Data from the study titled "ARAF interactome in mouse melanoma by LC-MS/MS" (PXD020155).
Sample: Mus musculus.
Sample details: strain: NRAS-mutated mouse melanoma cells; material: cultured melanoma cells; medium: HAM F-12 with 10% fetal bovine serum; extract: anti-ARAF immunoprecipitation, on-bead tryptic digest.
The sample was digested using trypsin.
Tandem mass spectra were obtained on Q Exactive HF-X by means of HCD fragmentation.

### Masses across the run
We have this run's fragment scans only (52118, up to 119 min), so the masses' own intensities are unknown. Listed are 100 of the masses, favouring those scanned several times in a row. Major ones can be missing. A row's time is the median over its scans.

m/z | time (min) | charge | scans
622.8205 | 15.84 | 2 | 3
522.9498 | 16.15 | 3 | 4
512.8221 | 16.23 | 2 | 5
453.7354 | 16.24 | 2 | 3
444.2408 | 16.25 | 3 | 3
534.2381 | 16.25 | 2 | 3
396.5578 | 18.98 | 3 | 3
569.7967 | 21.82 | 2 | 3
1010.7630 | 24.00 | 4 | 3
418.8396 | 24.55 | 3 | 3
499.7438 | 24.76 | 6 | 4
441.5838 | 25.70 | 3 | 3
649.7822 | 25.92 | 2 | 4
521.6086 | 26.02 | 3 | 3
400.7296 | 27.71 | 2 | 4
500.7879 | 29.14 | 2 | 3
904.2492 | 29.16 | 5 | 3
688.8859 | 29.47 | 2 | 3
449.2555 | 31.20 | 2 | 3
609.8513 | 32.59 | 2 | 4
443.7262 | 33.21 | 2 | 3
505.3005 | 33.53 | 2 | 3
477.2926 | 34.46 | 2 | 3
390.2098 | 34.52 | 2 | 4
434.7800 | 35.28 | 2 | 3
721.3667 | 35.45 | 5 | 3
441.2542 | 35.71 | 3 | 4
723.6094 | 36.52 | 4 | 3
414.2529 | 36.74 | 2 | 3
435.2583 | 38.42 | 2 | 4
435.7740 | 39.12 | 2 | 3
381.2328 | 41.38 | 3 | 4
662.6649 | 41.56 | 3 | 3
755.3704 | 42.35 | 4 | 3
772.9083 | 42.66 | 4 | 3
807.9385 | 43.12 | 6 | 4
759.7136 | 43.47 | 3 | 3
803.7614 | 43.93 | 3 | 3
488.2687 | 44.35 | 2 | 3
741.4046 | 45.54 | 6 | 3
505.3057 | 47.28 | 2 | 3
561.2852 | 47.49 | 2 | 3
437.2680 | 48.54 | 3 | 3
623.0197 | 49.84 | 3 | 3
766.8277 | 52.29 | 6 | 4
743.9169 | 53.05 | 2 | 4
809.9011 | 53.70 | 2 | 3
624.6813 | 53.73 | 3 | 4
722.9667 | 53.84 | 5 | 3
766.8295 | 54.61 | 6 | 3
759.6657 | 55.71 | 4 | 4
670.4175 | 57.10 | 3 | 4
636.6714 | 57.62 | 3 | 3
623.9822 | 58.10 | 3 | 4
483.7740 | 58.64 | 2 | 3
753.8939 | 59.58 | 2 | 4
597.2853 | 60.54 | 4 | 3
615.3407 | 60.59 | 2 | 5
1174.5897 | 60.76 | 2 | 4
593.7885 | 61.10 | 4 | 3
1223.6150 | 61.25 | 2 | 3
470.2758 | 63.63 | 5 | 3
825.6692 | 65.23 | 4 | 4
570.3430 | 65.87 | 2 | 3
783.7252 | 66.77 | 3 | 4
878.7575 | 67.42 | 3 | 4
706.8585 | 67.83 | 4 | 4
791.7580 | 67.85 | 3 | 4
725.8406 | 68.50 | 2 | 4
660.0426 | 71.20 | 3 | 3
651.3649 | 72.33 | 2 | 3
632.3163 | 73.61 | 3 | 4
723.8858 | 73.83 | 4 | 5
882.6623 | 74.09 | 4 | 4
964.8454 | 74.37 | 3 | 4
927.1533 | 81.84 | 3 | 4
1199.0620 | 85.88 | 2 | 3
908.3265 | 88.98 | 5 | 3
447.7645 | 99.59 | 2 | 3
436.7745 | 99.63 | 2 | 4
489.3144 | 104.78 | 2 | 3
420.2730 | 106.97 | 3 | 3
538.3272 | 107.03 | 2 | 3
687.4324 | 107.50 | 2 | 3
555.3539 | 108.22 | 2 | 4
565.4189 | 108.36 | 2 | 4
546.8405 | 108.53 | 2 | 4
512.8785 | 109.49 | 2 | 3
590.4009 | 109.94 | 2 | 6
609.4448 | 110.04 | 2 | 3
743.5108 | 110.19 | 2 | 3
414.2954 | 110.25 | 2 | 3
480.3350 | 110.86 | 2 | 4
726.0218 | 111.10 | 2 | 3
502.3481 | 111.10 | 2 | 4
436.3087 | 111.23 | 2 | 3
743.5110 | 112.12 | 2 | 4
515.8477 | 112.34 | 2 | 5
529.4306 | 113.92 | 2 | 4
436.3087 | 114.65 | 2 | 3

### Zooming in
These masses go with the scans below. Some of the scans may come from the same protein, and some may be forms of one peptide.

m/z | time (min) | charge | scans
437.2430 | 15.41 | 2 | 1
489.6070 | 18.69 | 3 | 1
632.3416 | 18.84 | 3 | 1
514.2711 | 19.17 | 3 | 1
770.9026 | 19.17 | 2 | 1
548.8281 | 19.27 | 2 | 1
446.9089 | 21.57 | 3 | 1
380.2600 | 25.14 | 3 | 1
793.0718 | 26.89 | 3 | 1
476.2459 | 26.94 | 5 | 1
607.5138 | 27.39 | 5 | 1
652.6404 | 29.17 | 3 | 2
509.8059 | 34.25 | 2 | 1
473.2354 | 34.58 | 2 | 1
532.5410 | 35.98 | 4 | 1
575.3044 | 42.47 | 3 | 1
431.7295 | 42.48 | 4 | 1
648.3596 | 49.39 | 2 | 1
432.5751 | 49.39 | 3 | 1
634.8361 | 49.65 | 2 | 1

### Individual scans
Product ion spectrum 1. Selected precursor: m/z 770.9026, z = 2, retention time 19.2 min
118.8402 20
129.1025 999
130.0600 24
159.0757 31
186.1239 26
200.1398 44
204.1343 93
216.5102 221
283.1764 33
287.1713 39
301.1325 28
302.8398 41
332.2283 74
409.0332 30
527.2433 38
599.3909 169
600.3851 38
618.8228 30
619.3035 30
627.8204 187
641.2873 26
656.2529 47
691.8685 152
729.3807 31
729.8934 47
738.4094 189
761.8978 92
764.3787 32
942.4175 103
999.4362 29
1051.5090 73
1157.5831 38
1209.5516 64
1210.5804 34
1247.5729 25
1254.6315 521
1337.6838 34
Rank 1: SAKPGQEEDGPLKGK, probability 99%
Source protein: Transcription initiation factor TFIID subunit 6 (Taf6, Q62311)
Annotated peaks: 129.1025: y1-18 | 159.0757: b2 | 186.1239: y2-18 | 200.1398: internal-AK | 204.1343: y2 | 283.1764: internal-KPG | 287.1713: b3 | 332.2283: y3 | 599.3909: y6 | 618.8228: y12-18^2 | 619.3035: y12-17^2 | 627.8204: y12^2 | 656.2529: internal-PGQEED | 691.8685: y13^2 | 761.8978: precursor-18^2 | 942.4175: b9 | 999.4362: b10 | 1157.5831: y11 | 1254.6315: y12 | 1337.6838: b13

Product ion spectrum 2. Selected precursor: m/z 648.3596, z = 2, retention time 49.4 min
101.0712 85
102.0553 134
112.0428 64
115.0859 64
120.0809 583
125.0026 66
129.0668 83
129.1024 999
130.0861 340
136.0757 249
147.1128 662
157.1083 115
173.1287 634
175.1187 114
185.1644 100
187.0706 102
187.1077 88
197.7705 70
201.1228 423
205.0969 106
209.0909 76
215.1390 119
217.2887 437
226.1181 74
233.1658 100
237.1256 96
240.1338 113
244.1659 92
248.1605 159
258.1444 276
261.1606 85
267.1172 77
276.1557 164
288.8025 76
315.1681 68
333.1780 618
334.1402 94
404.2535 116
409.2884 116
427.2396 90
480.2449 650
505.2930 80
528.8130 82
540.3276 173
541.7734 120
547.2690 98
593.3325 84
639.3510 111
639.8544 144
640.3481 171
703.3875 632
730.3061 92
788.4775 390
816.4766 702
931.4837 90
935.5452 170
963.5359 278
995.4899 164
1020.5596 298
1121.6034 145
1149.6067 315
Rank 1: RQAALYIFGEK, probability 99%
Source protein: Myotubularin-related protein 13 (Sbf2, E9PXF8)
Annotated peaks: 101.0712: imm(Q) | 102.0553: imm(E) | 120.0809: imm(F) | 129.1024: y1-18 | 130.0861: y1-17 | 136.0757: imm(Y) | 147.1128: y1 | 187.0706: internal-GE | 205.0969: internal-FG | 233.1658: internal-IF-28 | 258.1444: y2-18 | 261.1606: internal-IF | 276.1557: y2 | 315.1681: y3-18 | 333.1780: y3 | 334.1402: internal-FGE | 427.2396: b4 | 480.2449: y4 | 540.3276: b5 | 593.3325: y5 | 639.3510: precursor-18^2 | 639.8544: precursor-17^2 | 703.3875: b6 | 788.4775: a7 | 816.4766: b7 | 935.5452: a8 | 963.5359: b8 | 1020.5596: b9 | 1121.6034: y10-18 | 1149.6067: b10

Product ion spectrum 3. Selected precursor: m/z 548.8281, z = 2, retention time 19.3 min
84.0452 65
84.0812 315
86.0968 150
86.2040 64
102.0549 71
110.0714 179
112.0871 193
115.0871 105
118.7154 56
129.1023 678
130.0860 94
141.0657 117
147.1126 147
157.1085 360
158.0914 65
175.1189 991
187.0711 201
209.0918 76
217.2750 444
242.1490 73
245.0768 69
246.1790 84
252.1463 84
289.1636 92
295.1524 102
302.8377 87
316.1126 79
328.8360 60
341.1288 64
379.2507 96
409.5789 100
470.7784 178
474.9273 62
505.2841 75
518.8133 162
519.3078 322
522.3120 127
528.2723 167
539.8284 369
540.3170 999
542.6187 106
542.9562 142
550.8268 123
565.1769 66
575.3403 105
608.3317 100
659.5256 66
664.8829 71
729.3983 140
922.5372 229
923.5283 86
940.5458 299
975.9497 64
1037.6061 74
Rank 1: RPALHPLHR, probability 85%
Source protein: Myotubularin-related protein 13 (Sbf2, E9PXF8)
Annotated peaks: 86.0968: imm(L/I) | 110.0714: imm(H) | 112.0871: imm(R-17) | 157.1085: y1-18 | 158.0914: y1-17 | 175.1189: y1 | 295.1524: y2-17 | 470.7784: y8^2 | 505.2841: y4-17 | 522.3120: y4 | 540.3170: precursor-17^2 | 575.3403: b5 | 922.5372: b8 | 923.5283: y8-17 | 940.5458: y8

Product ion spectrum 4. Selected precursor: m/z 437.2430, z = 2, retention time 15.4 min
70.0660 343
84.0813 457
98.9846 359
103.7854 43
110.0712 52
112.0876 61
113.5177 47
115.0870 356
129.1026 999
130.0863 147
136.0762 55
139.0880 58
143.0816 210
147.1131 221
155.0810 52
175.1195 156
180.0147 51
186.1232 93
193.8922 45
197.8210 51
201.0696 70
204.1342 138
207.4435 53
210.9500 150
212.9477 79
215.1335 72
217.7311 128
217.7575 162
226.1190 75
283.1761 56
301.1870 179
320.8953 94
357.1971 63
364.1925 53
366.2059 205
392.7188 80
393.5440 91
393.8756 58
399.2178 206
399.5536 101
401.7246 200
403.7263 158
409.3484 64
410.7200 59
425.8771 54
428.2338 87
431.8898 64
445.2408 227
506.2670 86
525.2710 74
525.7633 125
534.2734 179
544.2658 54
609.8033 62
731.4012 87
Rank 1: AAGTKPGSGK, probability 75%
Source protein: Nucleolar and coiled-body phosphoprotein 1 (Nolc1, E9Q5C9), if the peptide is right
Annotated peaks: 70.0660: imm(P) | 84.0813: imm(K-17) | 115.0870: a2 | 129.1026: y1-18 | 130.0863: y1-17 | 143.0816: b2 | 147.1131: y1 | 186.1232: y2-18 | 204.1342: y2 | 283.1761: internal-KPG | 357.1971: y8-18^2 | 364.1925: b9^2 | 366.2059: y8^2 | 392.7188: y9-18^2 | 401.7246: y9^2 | 428.2338: precursor-18^2 | 445.2408: y5 | 731.4012: y8

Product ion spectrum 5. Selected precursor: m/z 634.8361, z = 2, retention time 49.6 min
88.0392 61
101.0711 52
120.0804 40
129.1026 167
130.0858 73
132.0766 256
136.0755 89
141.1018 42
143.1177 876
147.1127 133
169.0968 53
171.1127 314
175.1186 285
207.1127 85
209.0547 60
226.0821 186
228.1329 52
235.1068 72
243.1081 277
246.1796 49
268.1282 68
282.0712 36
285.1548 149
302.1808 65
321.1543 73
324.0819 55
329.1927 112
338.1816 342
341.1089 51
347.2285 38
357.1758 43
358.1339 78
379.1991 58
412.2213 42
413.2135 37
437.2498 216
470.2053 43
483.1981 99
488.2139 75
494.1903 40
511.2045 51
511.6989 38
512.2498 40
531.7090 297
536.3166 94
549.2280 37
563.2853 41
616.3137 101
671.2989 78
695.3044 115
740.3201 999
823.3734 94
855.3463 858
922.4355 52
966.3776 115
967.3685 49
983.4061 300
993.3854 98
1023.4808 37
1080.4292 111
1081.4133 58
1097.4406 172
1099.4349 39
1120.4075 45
Rank 1: RFDFEQVTVK, probability 90%
Source protein: Microprocessor complex subunit DGCR8 (Dgcr8, Q9EQM6)
Annotated peaks: 88.0392: imm(D) | 101.0711: imm(Q) | 120.0804: imm(F) | 129.1026: y1-18 | 130.0858: y1-17 | 147.1127: y1 | 246.1796: y2 | 347.2285: y3 | 512.2498: b8^2 | 695.3044: b5 | 823.3734: b6 | 922.4355: b7 | 1023.4808: b8

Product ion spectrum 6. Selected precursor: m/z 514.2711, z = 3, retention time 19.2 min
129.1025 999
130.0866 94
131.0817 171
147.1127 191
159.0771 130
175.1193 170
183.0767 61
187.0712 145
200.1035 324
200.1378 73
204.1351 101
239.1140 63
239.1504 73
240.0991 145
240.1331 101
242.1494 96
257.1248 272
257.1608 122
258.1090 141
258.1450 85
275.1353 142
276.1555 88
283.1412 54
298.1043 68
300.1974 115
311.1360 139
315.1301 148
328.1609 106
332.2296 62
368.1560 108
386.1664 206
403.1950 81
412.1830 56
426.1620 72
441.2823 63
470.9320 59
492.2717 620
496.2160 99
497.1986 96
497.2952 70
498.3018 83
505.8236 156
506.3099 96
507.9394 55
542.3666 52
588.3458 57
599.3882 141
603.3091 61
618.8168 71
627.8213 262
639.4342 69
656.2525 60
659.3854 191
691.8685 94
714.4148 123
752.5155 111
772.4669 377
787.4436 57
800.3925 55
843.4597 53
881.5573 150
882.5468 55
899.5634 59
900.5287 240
Same neutral mass as scan 1, at another charge and at about the same time. Recurring here: scan 1's b2, y2, y3, y6, y12^2 and y13^2.
Rank 1: SAKPGQEEDGPLKGK, probability 99%
Source protein: Transcription initiation factor TFIID subunit 6 (Taf6, Q62311)
Annotated peaks: 129.1025: y1-18 | 130.0866: y1-17 | 131.0817: a2 | 147.1127: y1 | 159.0771: b2 | 204.1351: y2 | 283.1412: internal-PGQ | 300.1974: y6^2 | 315.1301: internal-GQE | 332.2296: y3 | 412.1830: internal-PGQE | 542.3666: y5 | 599.3882: y6 | 618.8168: y12-18^2 | 627.8213: y12^2 | 656.2525: internal-PGQEED | 691.8685: y13^2 | 714.4148: y7 | 843.4597: y8

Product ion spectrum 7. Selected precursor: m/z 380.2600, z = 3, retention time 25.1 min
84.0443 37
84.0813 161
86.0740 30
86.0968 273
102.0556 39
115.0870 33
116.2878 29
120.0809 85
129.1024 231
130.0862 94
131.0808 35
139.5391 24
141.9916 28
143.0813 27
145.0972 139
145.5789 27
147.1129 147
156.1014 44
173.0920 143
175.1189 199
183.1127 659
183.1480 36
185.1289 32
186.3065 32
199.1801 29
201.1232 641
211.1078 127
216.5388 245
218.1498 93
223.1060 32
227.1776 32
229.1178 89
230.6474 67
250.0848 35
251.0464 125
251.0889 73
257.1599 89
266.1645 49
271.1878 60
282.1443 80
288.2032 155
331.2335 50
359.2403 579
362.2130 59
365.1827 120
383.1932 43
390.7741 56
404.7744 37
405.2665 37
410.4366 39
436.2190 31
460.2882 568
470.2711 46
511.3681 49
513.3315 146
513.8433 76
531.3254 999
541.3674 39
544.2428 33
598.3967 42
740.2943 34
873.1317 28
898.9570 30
Rank 1: ILRKSPLLAK, probability 99%
Source protein: RNA cytosine C(5)-methyltransferase NSUN2 (Nsun2, Q1HFZ0)
Annotated peaks: 84.0813: imm(K-17) | 86.0968: imm(L/I) | 129.1024: y1-18 | 130.0862: y1-17 | 147.1129: y1 | 199.1801: a2 | 201.1232: y2-17 | 218.1498: y2 | 227.1776: b2 | 271.1878: y5^2 | 331.2335: y3 | 404.7744: b7^2 | 511.3681: b4 | 541.3674: y5 | 598.3967: b5

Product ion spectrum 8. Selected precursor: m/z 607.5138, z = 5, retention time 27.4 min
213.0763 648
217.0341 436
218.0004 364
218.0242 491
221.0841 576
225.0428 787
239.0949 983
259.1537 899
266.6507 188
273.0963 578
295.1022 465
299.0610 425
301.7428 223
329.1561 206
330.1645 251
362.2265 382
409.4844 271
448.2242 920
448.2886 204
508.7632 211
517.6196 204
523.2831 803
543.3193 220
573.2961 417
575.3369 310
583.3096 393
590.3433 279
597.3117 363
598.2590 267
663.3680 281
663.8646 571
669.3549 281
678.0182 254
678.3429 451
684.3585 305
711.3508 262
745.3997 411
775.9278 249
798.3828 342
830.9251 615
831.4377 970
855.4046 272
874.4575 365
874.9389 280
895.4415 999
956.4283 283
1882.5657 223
Rank 1: RPALHPLHRGLGEDQSTTTAPSNGVEHR, probability 60%
Source protein: Myotubularin-related protein 13 (Sbf2, E9PXF8), if the peptide is right
Annotated peaks: 448.2242: y8^2 | 575.3369: b5 | 597.3117: y5 | 711.3508: y6 | 798.3828: y7 | 830.9251: b15-17^2 | 874.4575: b16-17^2 | 895.4415: y8

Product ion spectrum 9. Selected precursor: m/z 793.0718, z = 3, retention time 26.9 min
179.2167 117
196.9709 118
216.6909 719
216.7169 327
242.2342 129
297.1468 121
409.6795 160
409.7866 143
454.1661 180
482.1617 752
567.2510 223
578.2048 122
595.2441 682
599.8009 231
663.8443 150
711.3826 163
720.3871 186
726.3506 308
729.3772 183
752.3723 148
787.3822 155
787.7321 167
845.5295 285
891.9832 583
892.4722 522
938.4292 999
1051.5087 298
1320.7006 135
Rank 1: DDNHIPHLKQKLPDGQHQEK, probability 90%
Source protein: Myotubularin-related protein 13 (Sbf2, E9PXF8)
Annotated peaks: 454.1661: a4 | 482.1617: b4 | 567.2510: a5 | 595.2441: b5 | 599.8009: b10^2 | 663.8443: b11^2 | 711.3826: b12-18^2 | 720.3871: b12^2 | 726.3506: y6 | 787.3822: precursor-17^3 | 891.9832: y15^2 | 938.4292: y8 | 1051.5087: y9

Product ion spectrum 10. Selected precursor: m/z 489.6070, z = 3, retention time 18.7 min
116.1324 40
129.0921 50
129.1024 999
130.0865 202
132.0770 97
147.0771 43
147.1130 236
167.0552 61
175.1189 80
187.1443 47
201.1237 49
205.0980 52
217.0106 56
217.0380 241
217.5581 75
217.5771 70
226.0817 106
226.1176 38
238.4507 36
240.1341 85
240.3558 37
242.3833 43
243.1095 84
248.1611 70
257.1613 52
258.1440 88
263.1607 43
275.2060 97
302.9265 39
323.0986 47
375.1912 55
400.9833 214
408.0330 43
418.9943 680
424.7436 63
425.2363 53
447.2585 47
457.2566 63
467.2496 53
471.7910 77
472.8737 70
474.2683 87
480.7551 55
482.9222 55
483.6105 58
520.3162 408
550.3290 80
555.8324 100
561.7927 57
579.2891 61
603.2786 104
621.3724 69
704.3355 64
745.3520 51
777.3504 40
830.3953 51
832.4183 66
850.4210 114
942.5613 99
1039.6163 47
Rank 1: NQNAPPATRIEKK, probability 99%
Source protein: Myotubularin-related protein 13 (Sbf2, E9PXF8)
Annotated peaks: 129.1024: y1-18 | 130.0865: y1-17 | 147.1130: y1 | 226.0817: b2-17 | 243.1095: b2 | 275.2060: y2 | 471.7910: y8^2 | 483.6105: precursor-18^3 | 520.3162: y9^2 | 555.8324: y10^2 | 777.3504: b8-17 | 942.5613: y8 | 1039.6163: y9

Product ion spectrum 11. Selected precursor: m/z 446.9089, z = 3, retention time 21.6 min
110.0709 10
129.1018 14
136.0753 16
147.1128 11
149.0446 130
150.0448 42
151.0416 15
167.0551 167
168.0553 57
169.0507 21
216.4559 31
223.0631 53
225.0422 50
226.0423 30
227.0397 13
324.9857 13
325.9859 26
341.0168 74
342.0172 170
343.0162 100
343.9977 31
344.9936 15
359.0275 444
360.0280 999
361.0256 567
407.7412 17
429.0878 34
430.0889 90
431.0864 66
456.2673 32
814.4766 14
Against scan 10, this peptide measures about 128.09 Da lighter. Shared peaks include that scan's y1. Shifted by that mass, divided by the ion's charge: that scan's y8 to 814.4766 (y7 here), y8^2 to 407.7412 (y7^2 here), y9^2 to 456.2673 (y8^2 here).
Rank 1: NQNAPPATRIEK, probability 90%
Source protein: Myotubularin-related protein 13 (Sbf2, E9PXF8)
Annotated peaks: 129.1018: y1-18 | 147.1128: y1 | 407.7412: y7^2 | 456.2673: y8^2 | 814.4766: y7

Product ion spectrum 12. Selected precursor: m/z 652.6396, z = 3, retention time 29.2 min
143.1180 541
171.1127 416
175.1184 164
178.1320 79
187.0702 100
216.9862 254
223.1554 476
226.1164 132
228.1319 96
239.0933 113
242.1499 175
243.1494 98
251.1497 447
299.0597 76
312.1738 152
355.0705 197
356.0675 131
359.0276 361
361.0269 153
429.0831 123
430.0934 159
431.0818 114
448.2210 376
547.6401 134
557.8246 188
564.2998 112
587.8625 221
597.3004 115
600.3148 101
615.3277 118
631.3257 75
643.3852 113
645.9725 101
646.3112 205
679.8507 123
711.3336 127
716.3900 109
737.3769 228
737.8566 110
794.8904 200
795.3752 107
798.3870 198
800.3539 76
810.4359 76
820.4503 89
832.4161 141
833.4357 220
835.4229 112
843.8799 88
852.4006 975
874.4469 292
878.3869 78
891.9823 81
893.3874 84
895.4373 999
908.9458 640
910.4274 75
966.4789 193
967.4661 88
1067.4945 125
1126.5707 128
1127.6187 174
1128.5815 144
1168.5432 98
Rank 1: GLGEDQSTTTAPSNGVEHR, probability 90%
Source protein: Myotubularin-related protein 13 (Sbf2, E9PXF8)
Annotated peaks: 143.1180: a2 | 171.1127: b2 | 175.1184: y1 | 228.1319: b3 | 312.1738: y2 | 448.2210: y8^2 | 597.3004: y5 | 798.3870: y7 | 893.3874: y17^2 | 895.4373: y8 | 966.4789: y9

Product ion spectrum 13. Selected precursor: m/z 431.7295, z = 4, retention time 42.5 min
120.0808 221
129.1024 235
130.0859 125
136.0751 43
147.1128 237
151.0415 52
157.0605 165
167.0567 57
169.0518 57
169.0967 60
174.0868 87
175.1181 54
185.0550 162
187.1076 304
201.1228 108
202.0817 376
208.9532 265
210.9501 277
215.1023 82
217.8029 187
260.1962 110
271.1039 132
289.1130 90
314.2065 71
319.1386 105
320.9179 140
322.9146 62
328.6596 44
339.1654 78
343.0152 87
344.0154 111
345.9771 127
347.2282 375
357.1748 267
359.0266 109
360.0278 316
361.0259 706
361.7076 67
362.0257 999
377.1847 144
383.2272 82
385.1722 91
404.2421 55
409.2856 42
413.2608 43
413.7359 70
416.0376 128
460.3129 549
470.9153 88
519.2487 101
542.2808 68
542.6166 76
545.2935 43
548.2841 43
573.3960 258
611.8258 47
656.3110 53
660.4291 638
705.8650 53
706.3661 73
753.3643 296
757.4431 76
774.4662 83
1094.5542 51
Rank 1: VDVSTKDLLPHQESR, probability 90%
Source protein: Activating signal cointegrator 1 (Trip4, Q9QXN3)
Annotated peaks: 175.1181: y1 | 187.1076: a2 | 215.1023: b2 | 328.6596: y5^2 | 377.1847: y6^2 | 470.9153: y12^3 | 519.2487: y4 | 542.2808: y14^3 | 542.6166: y14^3+i | 611.8258: y10^2 | 656.3110: y5 | 705.8650: y12^2 | 706.3661: y12^2+i | 753.3643: y6 | 1094.5542: y9

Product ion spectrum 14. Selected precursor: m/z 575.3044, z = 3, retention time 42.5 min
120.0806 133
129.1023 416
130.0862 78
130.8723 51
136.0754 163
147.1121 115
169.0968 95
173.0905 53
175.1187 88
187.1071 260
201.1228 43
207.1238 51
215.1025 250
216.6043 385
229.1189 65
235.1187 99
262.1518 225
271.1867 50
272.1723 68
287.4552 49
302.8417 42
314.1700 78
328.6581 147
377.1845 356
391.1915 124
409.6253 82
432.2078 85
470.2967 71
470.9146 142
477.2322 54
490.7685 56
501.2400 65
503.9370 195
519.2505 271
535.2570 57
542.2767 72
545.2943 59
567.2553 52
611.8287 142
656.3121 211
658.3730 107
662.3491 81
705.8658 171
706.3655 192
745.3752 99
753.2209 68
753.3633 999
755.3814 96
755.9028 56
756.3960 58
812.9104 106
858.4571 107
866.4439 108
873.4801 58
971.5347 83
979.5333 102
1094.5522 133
The same neutral mass as scan 13, in a different charge state and at about the same time. The peaks in common include that scan's y5^2, y6, y6^2, y9, y10^2, y12^2, y12^3 and y14^3.
Rank 1: VDVSTKDLLPHQESR, probability 99%
Source protein: Activating signal cointegrator 1 (Trip4, Q9QXN3)
Annotated peaks: 175.1187: y1 | 187.1071: a2 | 201.1228: internal-DL-28 | 207.1238: internal-PH-28 | 215.1025: b2 | 229.1189: internal-DL | 235.1187: internal-PH | 262.1518: y2 | 314.1700: b3 | 328.6581: y5^2 | 377.1845: y6^2 | 391.1915: y3 | 432.2078: internal-STKD | 470.2967: internal-KDLL | 470.9146: y12^3 | 501.2400: y4-18 | 503.9370: y13^3 | 519.2505: y4 | 542.2767: y14^3 | 611.8287: y10^2 | 656.3121: y5 | 662.3491: y11^2 | 705.8658: y12^2 | 706.3655: y12^2+i | 745.3752: b7 | 753.3633: y6 | 812.9104: y14^2 | 858.4571: b8 | 866.4439: y7 | 971.5347: b9 | 979.5333: y8 | 1094.5522: y9

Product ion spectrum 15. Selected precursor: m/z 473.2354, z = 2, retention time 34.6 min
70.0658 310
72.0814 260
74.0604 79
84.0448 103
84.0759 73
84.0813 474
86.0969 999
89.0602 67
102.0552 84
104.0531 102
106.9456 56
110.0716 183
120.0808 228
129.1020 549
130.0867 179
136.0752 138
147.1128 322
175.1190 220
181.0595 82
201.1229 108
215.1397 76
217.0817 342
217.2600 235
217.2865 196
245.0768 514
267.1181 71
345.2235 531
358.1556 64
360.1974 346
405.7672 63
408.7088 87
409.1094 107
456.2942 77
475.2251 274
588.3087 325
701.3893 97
Rank 1: DEILDGQR, probability 99%
Source protein: Activating signal cointegrator 1 (Trip4, Q9QXN3)
Annotated peaks: 84.0448: imm(E-18) | 86.0969: imm(L/I) | 102.0552: imm(E) | 175.1190: y1 | 217.0817: a2 | 245.0768: b2 | 358.1556: b3 | 360.1974: y3 | 475.2251: y4 | 588.3087: y5 | 701.3893: y6

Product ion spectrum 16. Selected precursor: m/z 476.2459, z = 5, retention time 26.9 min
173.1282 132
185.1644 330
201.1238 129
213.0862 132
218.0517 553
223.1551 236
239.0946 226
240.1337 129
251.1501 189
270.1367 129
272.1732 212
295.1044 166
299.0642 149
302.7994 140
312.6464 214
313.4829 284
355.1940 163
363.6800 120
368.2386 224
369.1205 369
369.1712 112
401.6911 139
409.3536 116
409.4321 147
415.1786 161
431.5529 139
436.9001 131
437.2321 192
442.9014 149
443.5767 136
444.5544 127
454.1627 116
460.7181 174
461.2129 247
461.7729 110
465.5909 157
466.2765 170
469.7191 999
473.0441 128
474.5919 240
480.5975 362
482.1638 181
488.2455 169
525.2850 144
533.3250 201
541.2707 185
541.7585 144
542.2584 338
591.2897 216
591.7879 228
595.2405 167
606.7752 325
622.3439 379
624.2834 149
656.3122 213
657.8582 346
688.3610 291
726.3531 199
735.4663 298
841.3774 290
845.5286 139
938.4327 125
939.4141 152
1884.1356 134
The same neutral mass as scan 9, in a different charge state and at about the same time. Shared peaks include scan 9's b4, b5, y6 and y8.
Rank 1: DDNHIPHLKQKLPDGQHQEK, probability 90%
Source protein: Myotubularin-related protein 13 (Sbf2, E9PXF8)
Annotated peaks: 313.4829: y8^3 | 363.6800: y6^2 | 415.1786: b7^2 | 442.9014: b11^3 | 460.7181: y8-18^2 | 461.2129: y8-17^2 | 469.7191: y8^2 | 480.5975: b12^3 | 482.1638: b4 | 541.2707: y4 | 591.2897: b10-17^2 | 591.7879: b10-17^2+i | 595.2405: b5 | 726.3531: y6 | 841.3774: y7 | 938.4327: y8

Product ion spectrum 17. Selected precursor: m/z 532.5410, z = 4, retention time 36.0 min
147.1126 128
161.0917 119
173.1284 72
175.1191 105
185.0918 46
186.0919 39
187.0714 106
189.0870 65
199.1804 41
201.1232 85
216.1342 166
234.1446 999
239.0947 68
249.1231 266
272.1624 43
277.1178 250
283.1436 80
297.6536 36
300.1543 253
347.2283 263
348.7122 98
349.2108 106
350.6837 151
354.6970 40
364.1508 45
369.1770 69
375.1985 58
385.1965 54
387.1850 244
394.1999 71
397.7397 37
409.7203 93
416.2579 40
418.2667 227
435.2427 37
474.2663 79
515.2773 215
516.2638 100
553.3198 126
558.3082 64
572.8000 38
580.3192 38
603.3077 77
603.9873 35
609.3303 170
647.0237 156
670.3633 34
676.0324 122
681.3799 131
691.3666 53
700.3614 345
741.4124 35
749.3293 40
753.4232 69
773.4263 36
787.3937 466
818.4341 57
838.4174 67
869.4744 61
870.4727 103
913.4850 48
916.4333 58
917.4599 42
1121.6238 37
Rank 1: TSLSAGPRLEPSLHQHQLR, probability 99%
Source protein: Activating signal cointegrator 1 (Trip4, Q9QXN3)
Annotated peaks: 161.0917: a2 | 175.1191: y1 | 189.0870: b2 | 409.7203: y6^2 | 416.2579: y3 | 553.3198: y4 | 558.3082: y9^2 | 580.3192: y15^3 | 609.3303: y16^3 | 647.0237: y17^3 | 670.3633: y11-18^2 | 676.0324: y18^3 | 681.3799: y5 | 818.4341: y6 | 913.4850: y16^2
Likely interfering peptide: FESPEVAER, 2+, precursor 532.26. Ions: 277.1178: b2 | 364.1508: b3 | 375.1985: y3 | 474.2663: y4 | 603.3077: y5 | 700.3614: y6 | 787.3937: y7 | 916.4333: y8

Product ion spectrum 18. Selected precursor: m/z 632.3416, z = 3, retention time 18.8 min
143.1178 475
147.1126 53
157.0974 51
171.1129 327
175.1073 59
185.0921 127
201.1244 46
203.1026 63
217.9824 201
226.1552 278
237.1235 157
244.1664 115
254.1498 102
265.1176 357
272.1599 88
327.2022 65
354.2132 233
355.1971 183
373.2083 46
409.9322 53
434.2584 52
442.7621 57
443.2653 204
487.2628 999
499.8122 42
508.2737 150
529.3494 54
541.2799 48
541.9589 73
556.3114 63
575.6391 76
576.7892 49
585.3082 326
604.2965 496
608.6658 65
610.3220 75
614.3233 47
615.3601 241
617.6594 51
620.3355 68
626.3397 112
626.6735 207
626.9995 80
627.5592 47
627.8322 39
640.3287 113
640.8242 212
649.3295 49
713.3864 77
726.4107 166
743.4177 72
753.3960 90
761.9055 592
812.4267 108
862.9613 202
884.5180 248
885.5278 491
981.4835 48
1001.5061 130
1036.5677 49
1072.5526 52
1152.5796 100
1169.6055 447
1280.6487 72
Rank 1: AVTTPKQPAGSNQKPQSR, probability 99%
Source protein: Nucleolar and coiled-body phosphoprotein 1 (Nolc1, E9Q5C9)
Annotated peaks: 143.1178: a2 | 171.1129: b2 | 175.1073: internal-TT-28 | 185.0921: internal-TT-18 | 201.1244: internal-VT | 203.1026: internal-TT | 226.1552: internal-PK | 244.1664: a3 | 254.1498: b3-18 | 272.1599: b3 | 327.2022: internal-TPK | 354.2132: internal-PKQ | 355.1971: b4-18 | 373.2083: b4 | 487.2628: y4 | 541.9589: y15^3 | 575.6391: y16^3 | 576.7892: y11-17^2 | 585.3082: y11^2 | 608.6658: y17^3 | 615.3601: y5 | 626.3397: precursor-18^3 | 626.6735: precursor-17^3 | 640.3287: y12-18^2 | 640.8242: b13^2 | 649.3295: y12^2 | 713.3864: y13^2 | 726.4107: b7 | 743.4177: y6 | 753.3960: b15^2 | 761.9055: y14^2 | 812.4267: y15^2 | 862.9613: y16^2 | 1001.5061: y9 | 1072.5526: y10 | 1152.5796: b12 | 1169.6055: y11 | 1280.6487: b13

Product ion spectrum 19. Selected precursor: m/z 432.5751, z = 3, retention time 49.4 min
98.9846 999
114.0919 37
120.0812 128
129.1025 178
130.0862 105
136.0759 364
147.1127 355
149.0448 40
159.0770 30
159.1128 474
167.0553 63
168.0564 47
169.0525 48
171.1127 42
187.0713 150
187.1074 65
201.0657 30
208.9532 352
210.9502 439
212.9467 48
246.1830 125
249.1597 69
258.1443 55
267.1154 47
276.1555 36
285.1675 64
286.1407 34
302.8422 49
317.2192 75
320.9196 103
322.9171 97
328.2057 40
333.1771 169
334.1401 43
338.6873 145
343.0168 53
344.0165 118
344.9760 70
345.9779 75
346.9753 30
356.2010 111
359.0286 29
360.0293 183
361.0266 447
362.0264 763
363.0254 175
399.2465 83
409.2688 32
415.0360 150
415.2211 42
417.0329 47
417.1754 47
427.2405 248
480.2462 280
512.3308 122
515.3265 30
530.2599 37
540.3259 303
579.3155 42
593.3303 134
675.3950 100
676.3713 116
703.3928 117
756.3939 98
The same neutral mass as scan 2, in a different charge state and at about the same time. Recurring here: scan 2's b4, b5, b6, y1, y2, y3, y4 and y5.
Rank 1: RQAALYIFGEK, probability 99%
Source protein: Myotubularin-related protein 13 (Sbf2, E9PXF8)
Annotated peaks: 120.0812: imm(F) | 129.1025: y1-18 | 130.0862: y1-17 | 136.0759: imm(Y) | 147.1127: y1 | 258.1443: y2-18 | 276.1555: y2 | 285.1675: b2 | 328.2057: a3 | 333.1771: y3 | 334.1401: internal-FGE | 356.2010: b3 | 399.2465: a4 | 427.2405: b4 | 480.2462: y4 | 512.3308: a5 | 540.3259: b5 | 593.3303: y5 | 675.3950: a6 | 703.3928: b6 | 756.3939: y6

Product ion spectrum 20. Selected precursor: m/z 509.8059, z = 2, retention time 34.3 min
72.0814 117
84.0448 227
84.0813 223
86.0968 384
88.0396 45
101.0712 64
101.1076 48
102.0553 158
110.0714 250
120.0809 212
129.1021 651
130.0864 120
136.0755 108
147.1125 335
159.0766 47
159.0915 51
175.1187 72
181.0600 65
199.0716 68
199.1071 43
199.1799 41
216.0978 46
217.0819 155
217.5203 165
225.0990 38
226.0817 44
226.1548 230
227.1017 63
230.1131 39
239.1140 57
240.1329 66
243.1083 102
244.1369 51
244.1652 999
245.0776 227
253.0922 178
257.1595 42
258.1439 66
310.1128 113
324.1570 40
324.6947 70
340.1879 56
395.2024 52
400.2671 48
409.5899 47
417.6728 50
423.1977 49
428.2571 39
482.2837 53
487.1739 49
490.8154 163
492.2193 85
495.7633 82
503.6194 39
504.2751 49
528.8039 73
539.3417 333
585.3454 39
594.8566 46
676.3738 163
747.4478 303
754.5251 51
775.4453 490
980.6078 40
Rank 1: ASIRTFVPK, probability 99%
Source protein: RNA cytosine C(5)-methyltransferase NSUN2 (Nsun2, Q1HFZ0)
Annotated peaks: 72.0814: imm(V) | 84.0813: imm(K-17) | 86.0968: imm(L/I) | 101.1076: imm(K) | 120.0809: imm(F) | 129.1021: y1-18 | 130.0864: y1-17 | 147.1125: y1 | 159.0766: b2 | 226.1548: y2-18 | 244.1652: y2 | 400.2671: a4 | 428.2571: b4 | 676.3738: b6 | 747.4478: y6 | 775.4453: b7

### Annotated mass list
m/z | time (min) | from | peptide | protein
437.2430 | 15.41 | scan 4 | AAGTKPGSGK (uncertain) | Nolc1, if the peptide is right
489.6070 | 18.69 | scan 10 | NQNAPPATRIEKK | Sbf2
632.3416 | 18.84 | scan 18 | AVTTPKQPAGSNQKPQSR | Nolc1
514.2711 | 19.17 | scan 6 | SAKPGQEEDGPLKGK | Taf6
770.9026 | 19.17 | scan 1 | SAKPGQEEDGPLKGK | Taf6
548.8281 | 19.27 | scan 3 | RPALHPLHR | Sbf2
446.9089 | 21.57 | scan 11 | NQNAPPATRIEK | Sbf2
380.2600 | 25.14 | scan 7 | ILRKSPLLAK | Nsun2
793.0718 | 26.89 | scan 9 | DDNHIPHLKQKLPDGQHQEK | Sbf2
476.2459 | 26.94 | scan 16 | DDNHIPHLKQKLPDGQHQEK | Sbf2
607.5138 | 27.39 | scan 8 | RPALHPLHRGLGEDQSTTTAPSNGVEHR (uncertain) | Sbf2, if the peptide is right
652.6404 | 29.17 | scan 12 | GLGEDQSTTTAPSNGVEHR | Sbf2
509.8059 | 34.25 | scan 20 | ASIRTFVPK | Nsun2
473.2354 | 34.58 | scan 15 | DEILDGQR | Trip4
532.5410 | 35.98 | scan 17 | TSLSAGPRLEPSLHQHQLR | Trip4
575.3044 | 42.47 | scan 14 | VDVSTKDLLPHQESR | Trip4
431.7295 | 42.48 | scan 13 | VDVSTKDLLPHQESR | Trip4
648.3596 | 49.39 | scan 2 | RQAALYIFGEK | Sbf2
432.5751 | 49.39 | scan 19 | RQAALYIFGEK | Sbf2
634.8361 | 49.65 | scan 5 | RFDFEQVTVK | Dgcr8

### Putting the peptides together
- Scans 2, 3, 9, 10, 11, 12, 16 and 19: 6 peptides of Myotubularin-related protein 13 (Sbf2, E9PXF8). These scans cover residues 512-524, 690-709, 1335-1345 and 1724-1751 of its 1872 residues. Scan 8 may belong here too.
- Scans 7 and 20: 2 peptides of RNA cytosine C(5)-methyltransferase NSUN2 (Nsun2, Q1HFZ0). These scans cover residues 135-144 and 683-691 of its 757 residues.
- Scans 13, 14, 15 and 17: 3 peptides of Activating signal cointegrator 1 (Trip4, Q9QXN3). These scans cover residues 90-97, 240-254 and 403-421 of its 581 residues.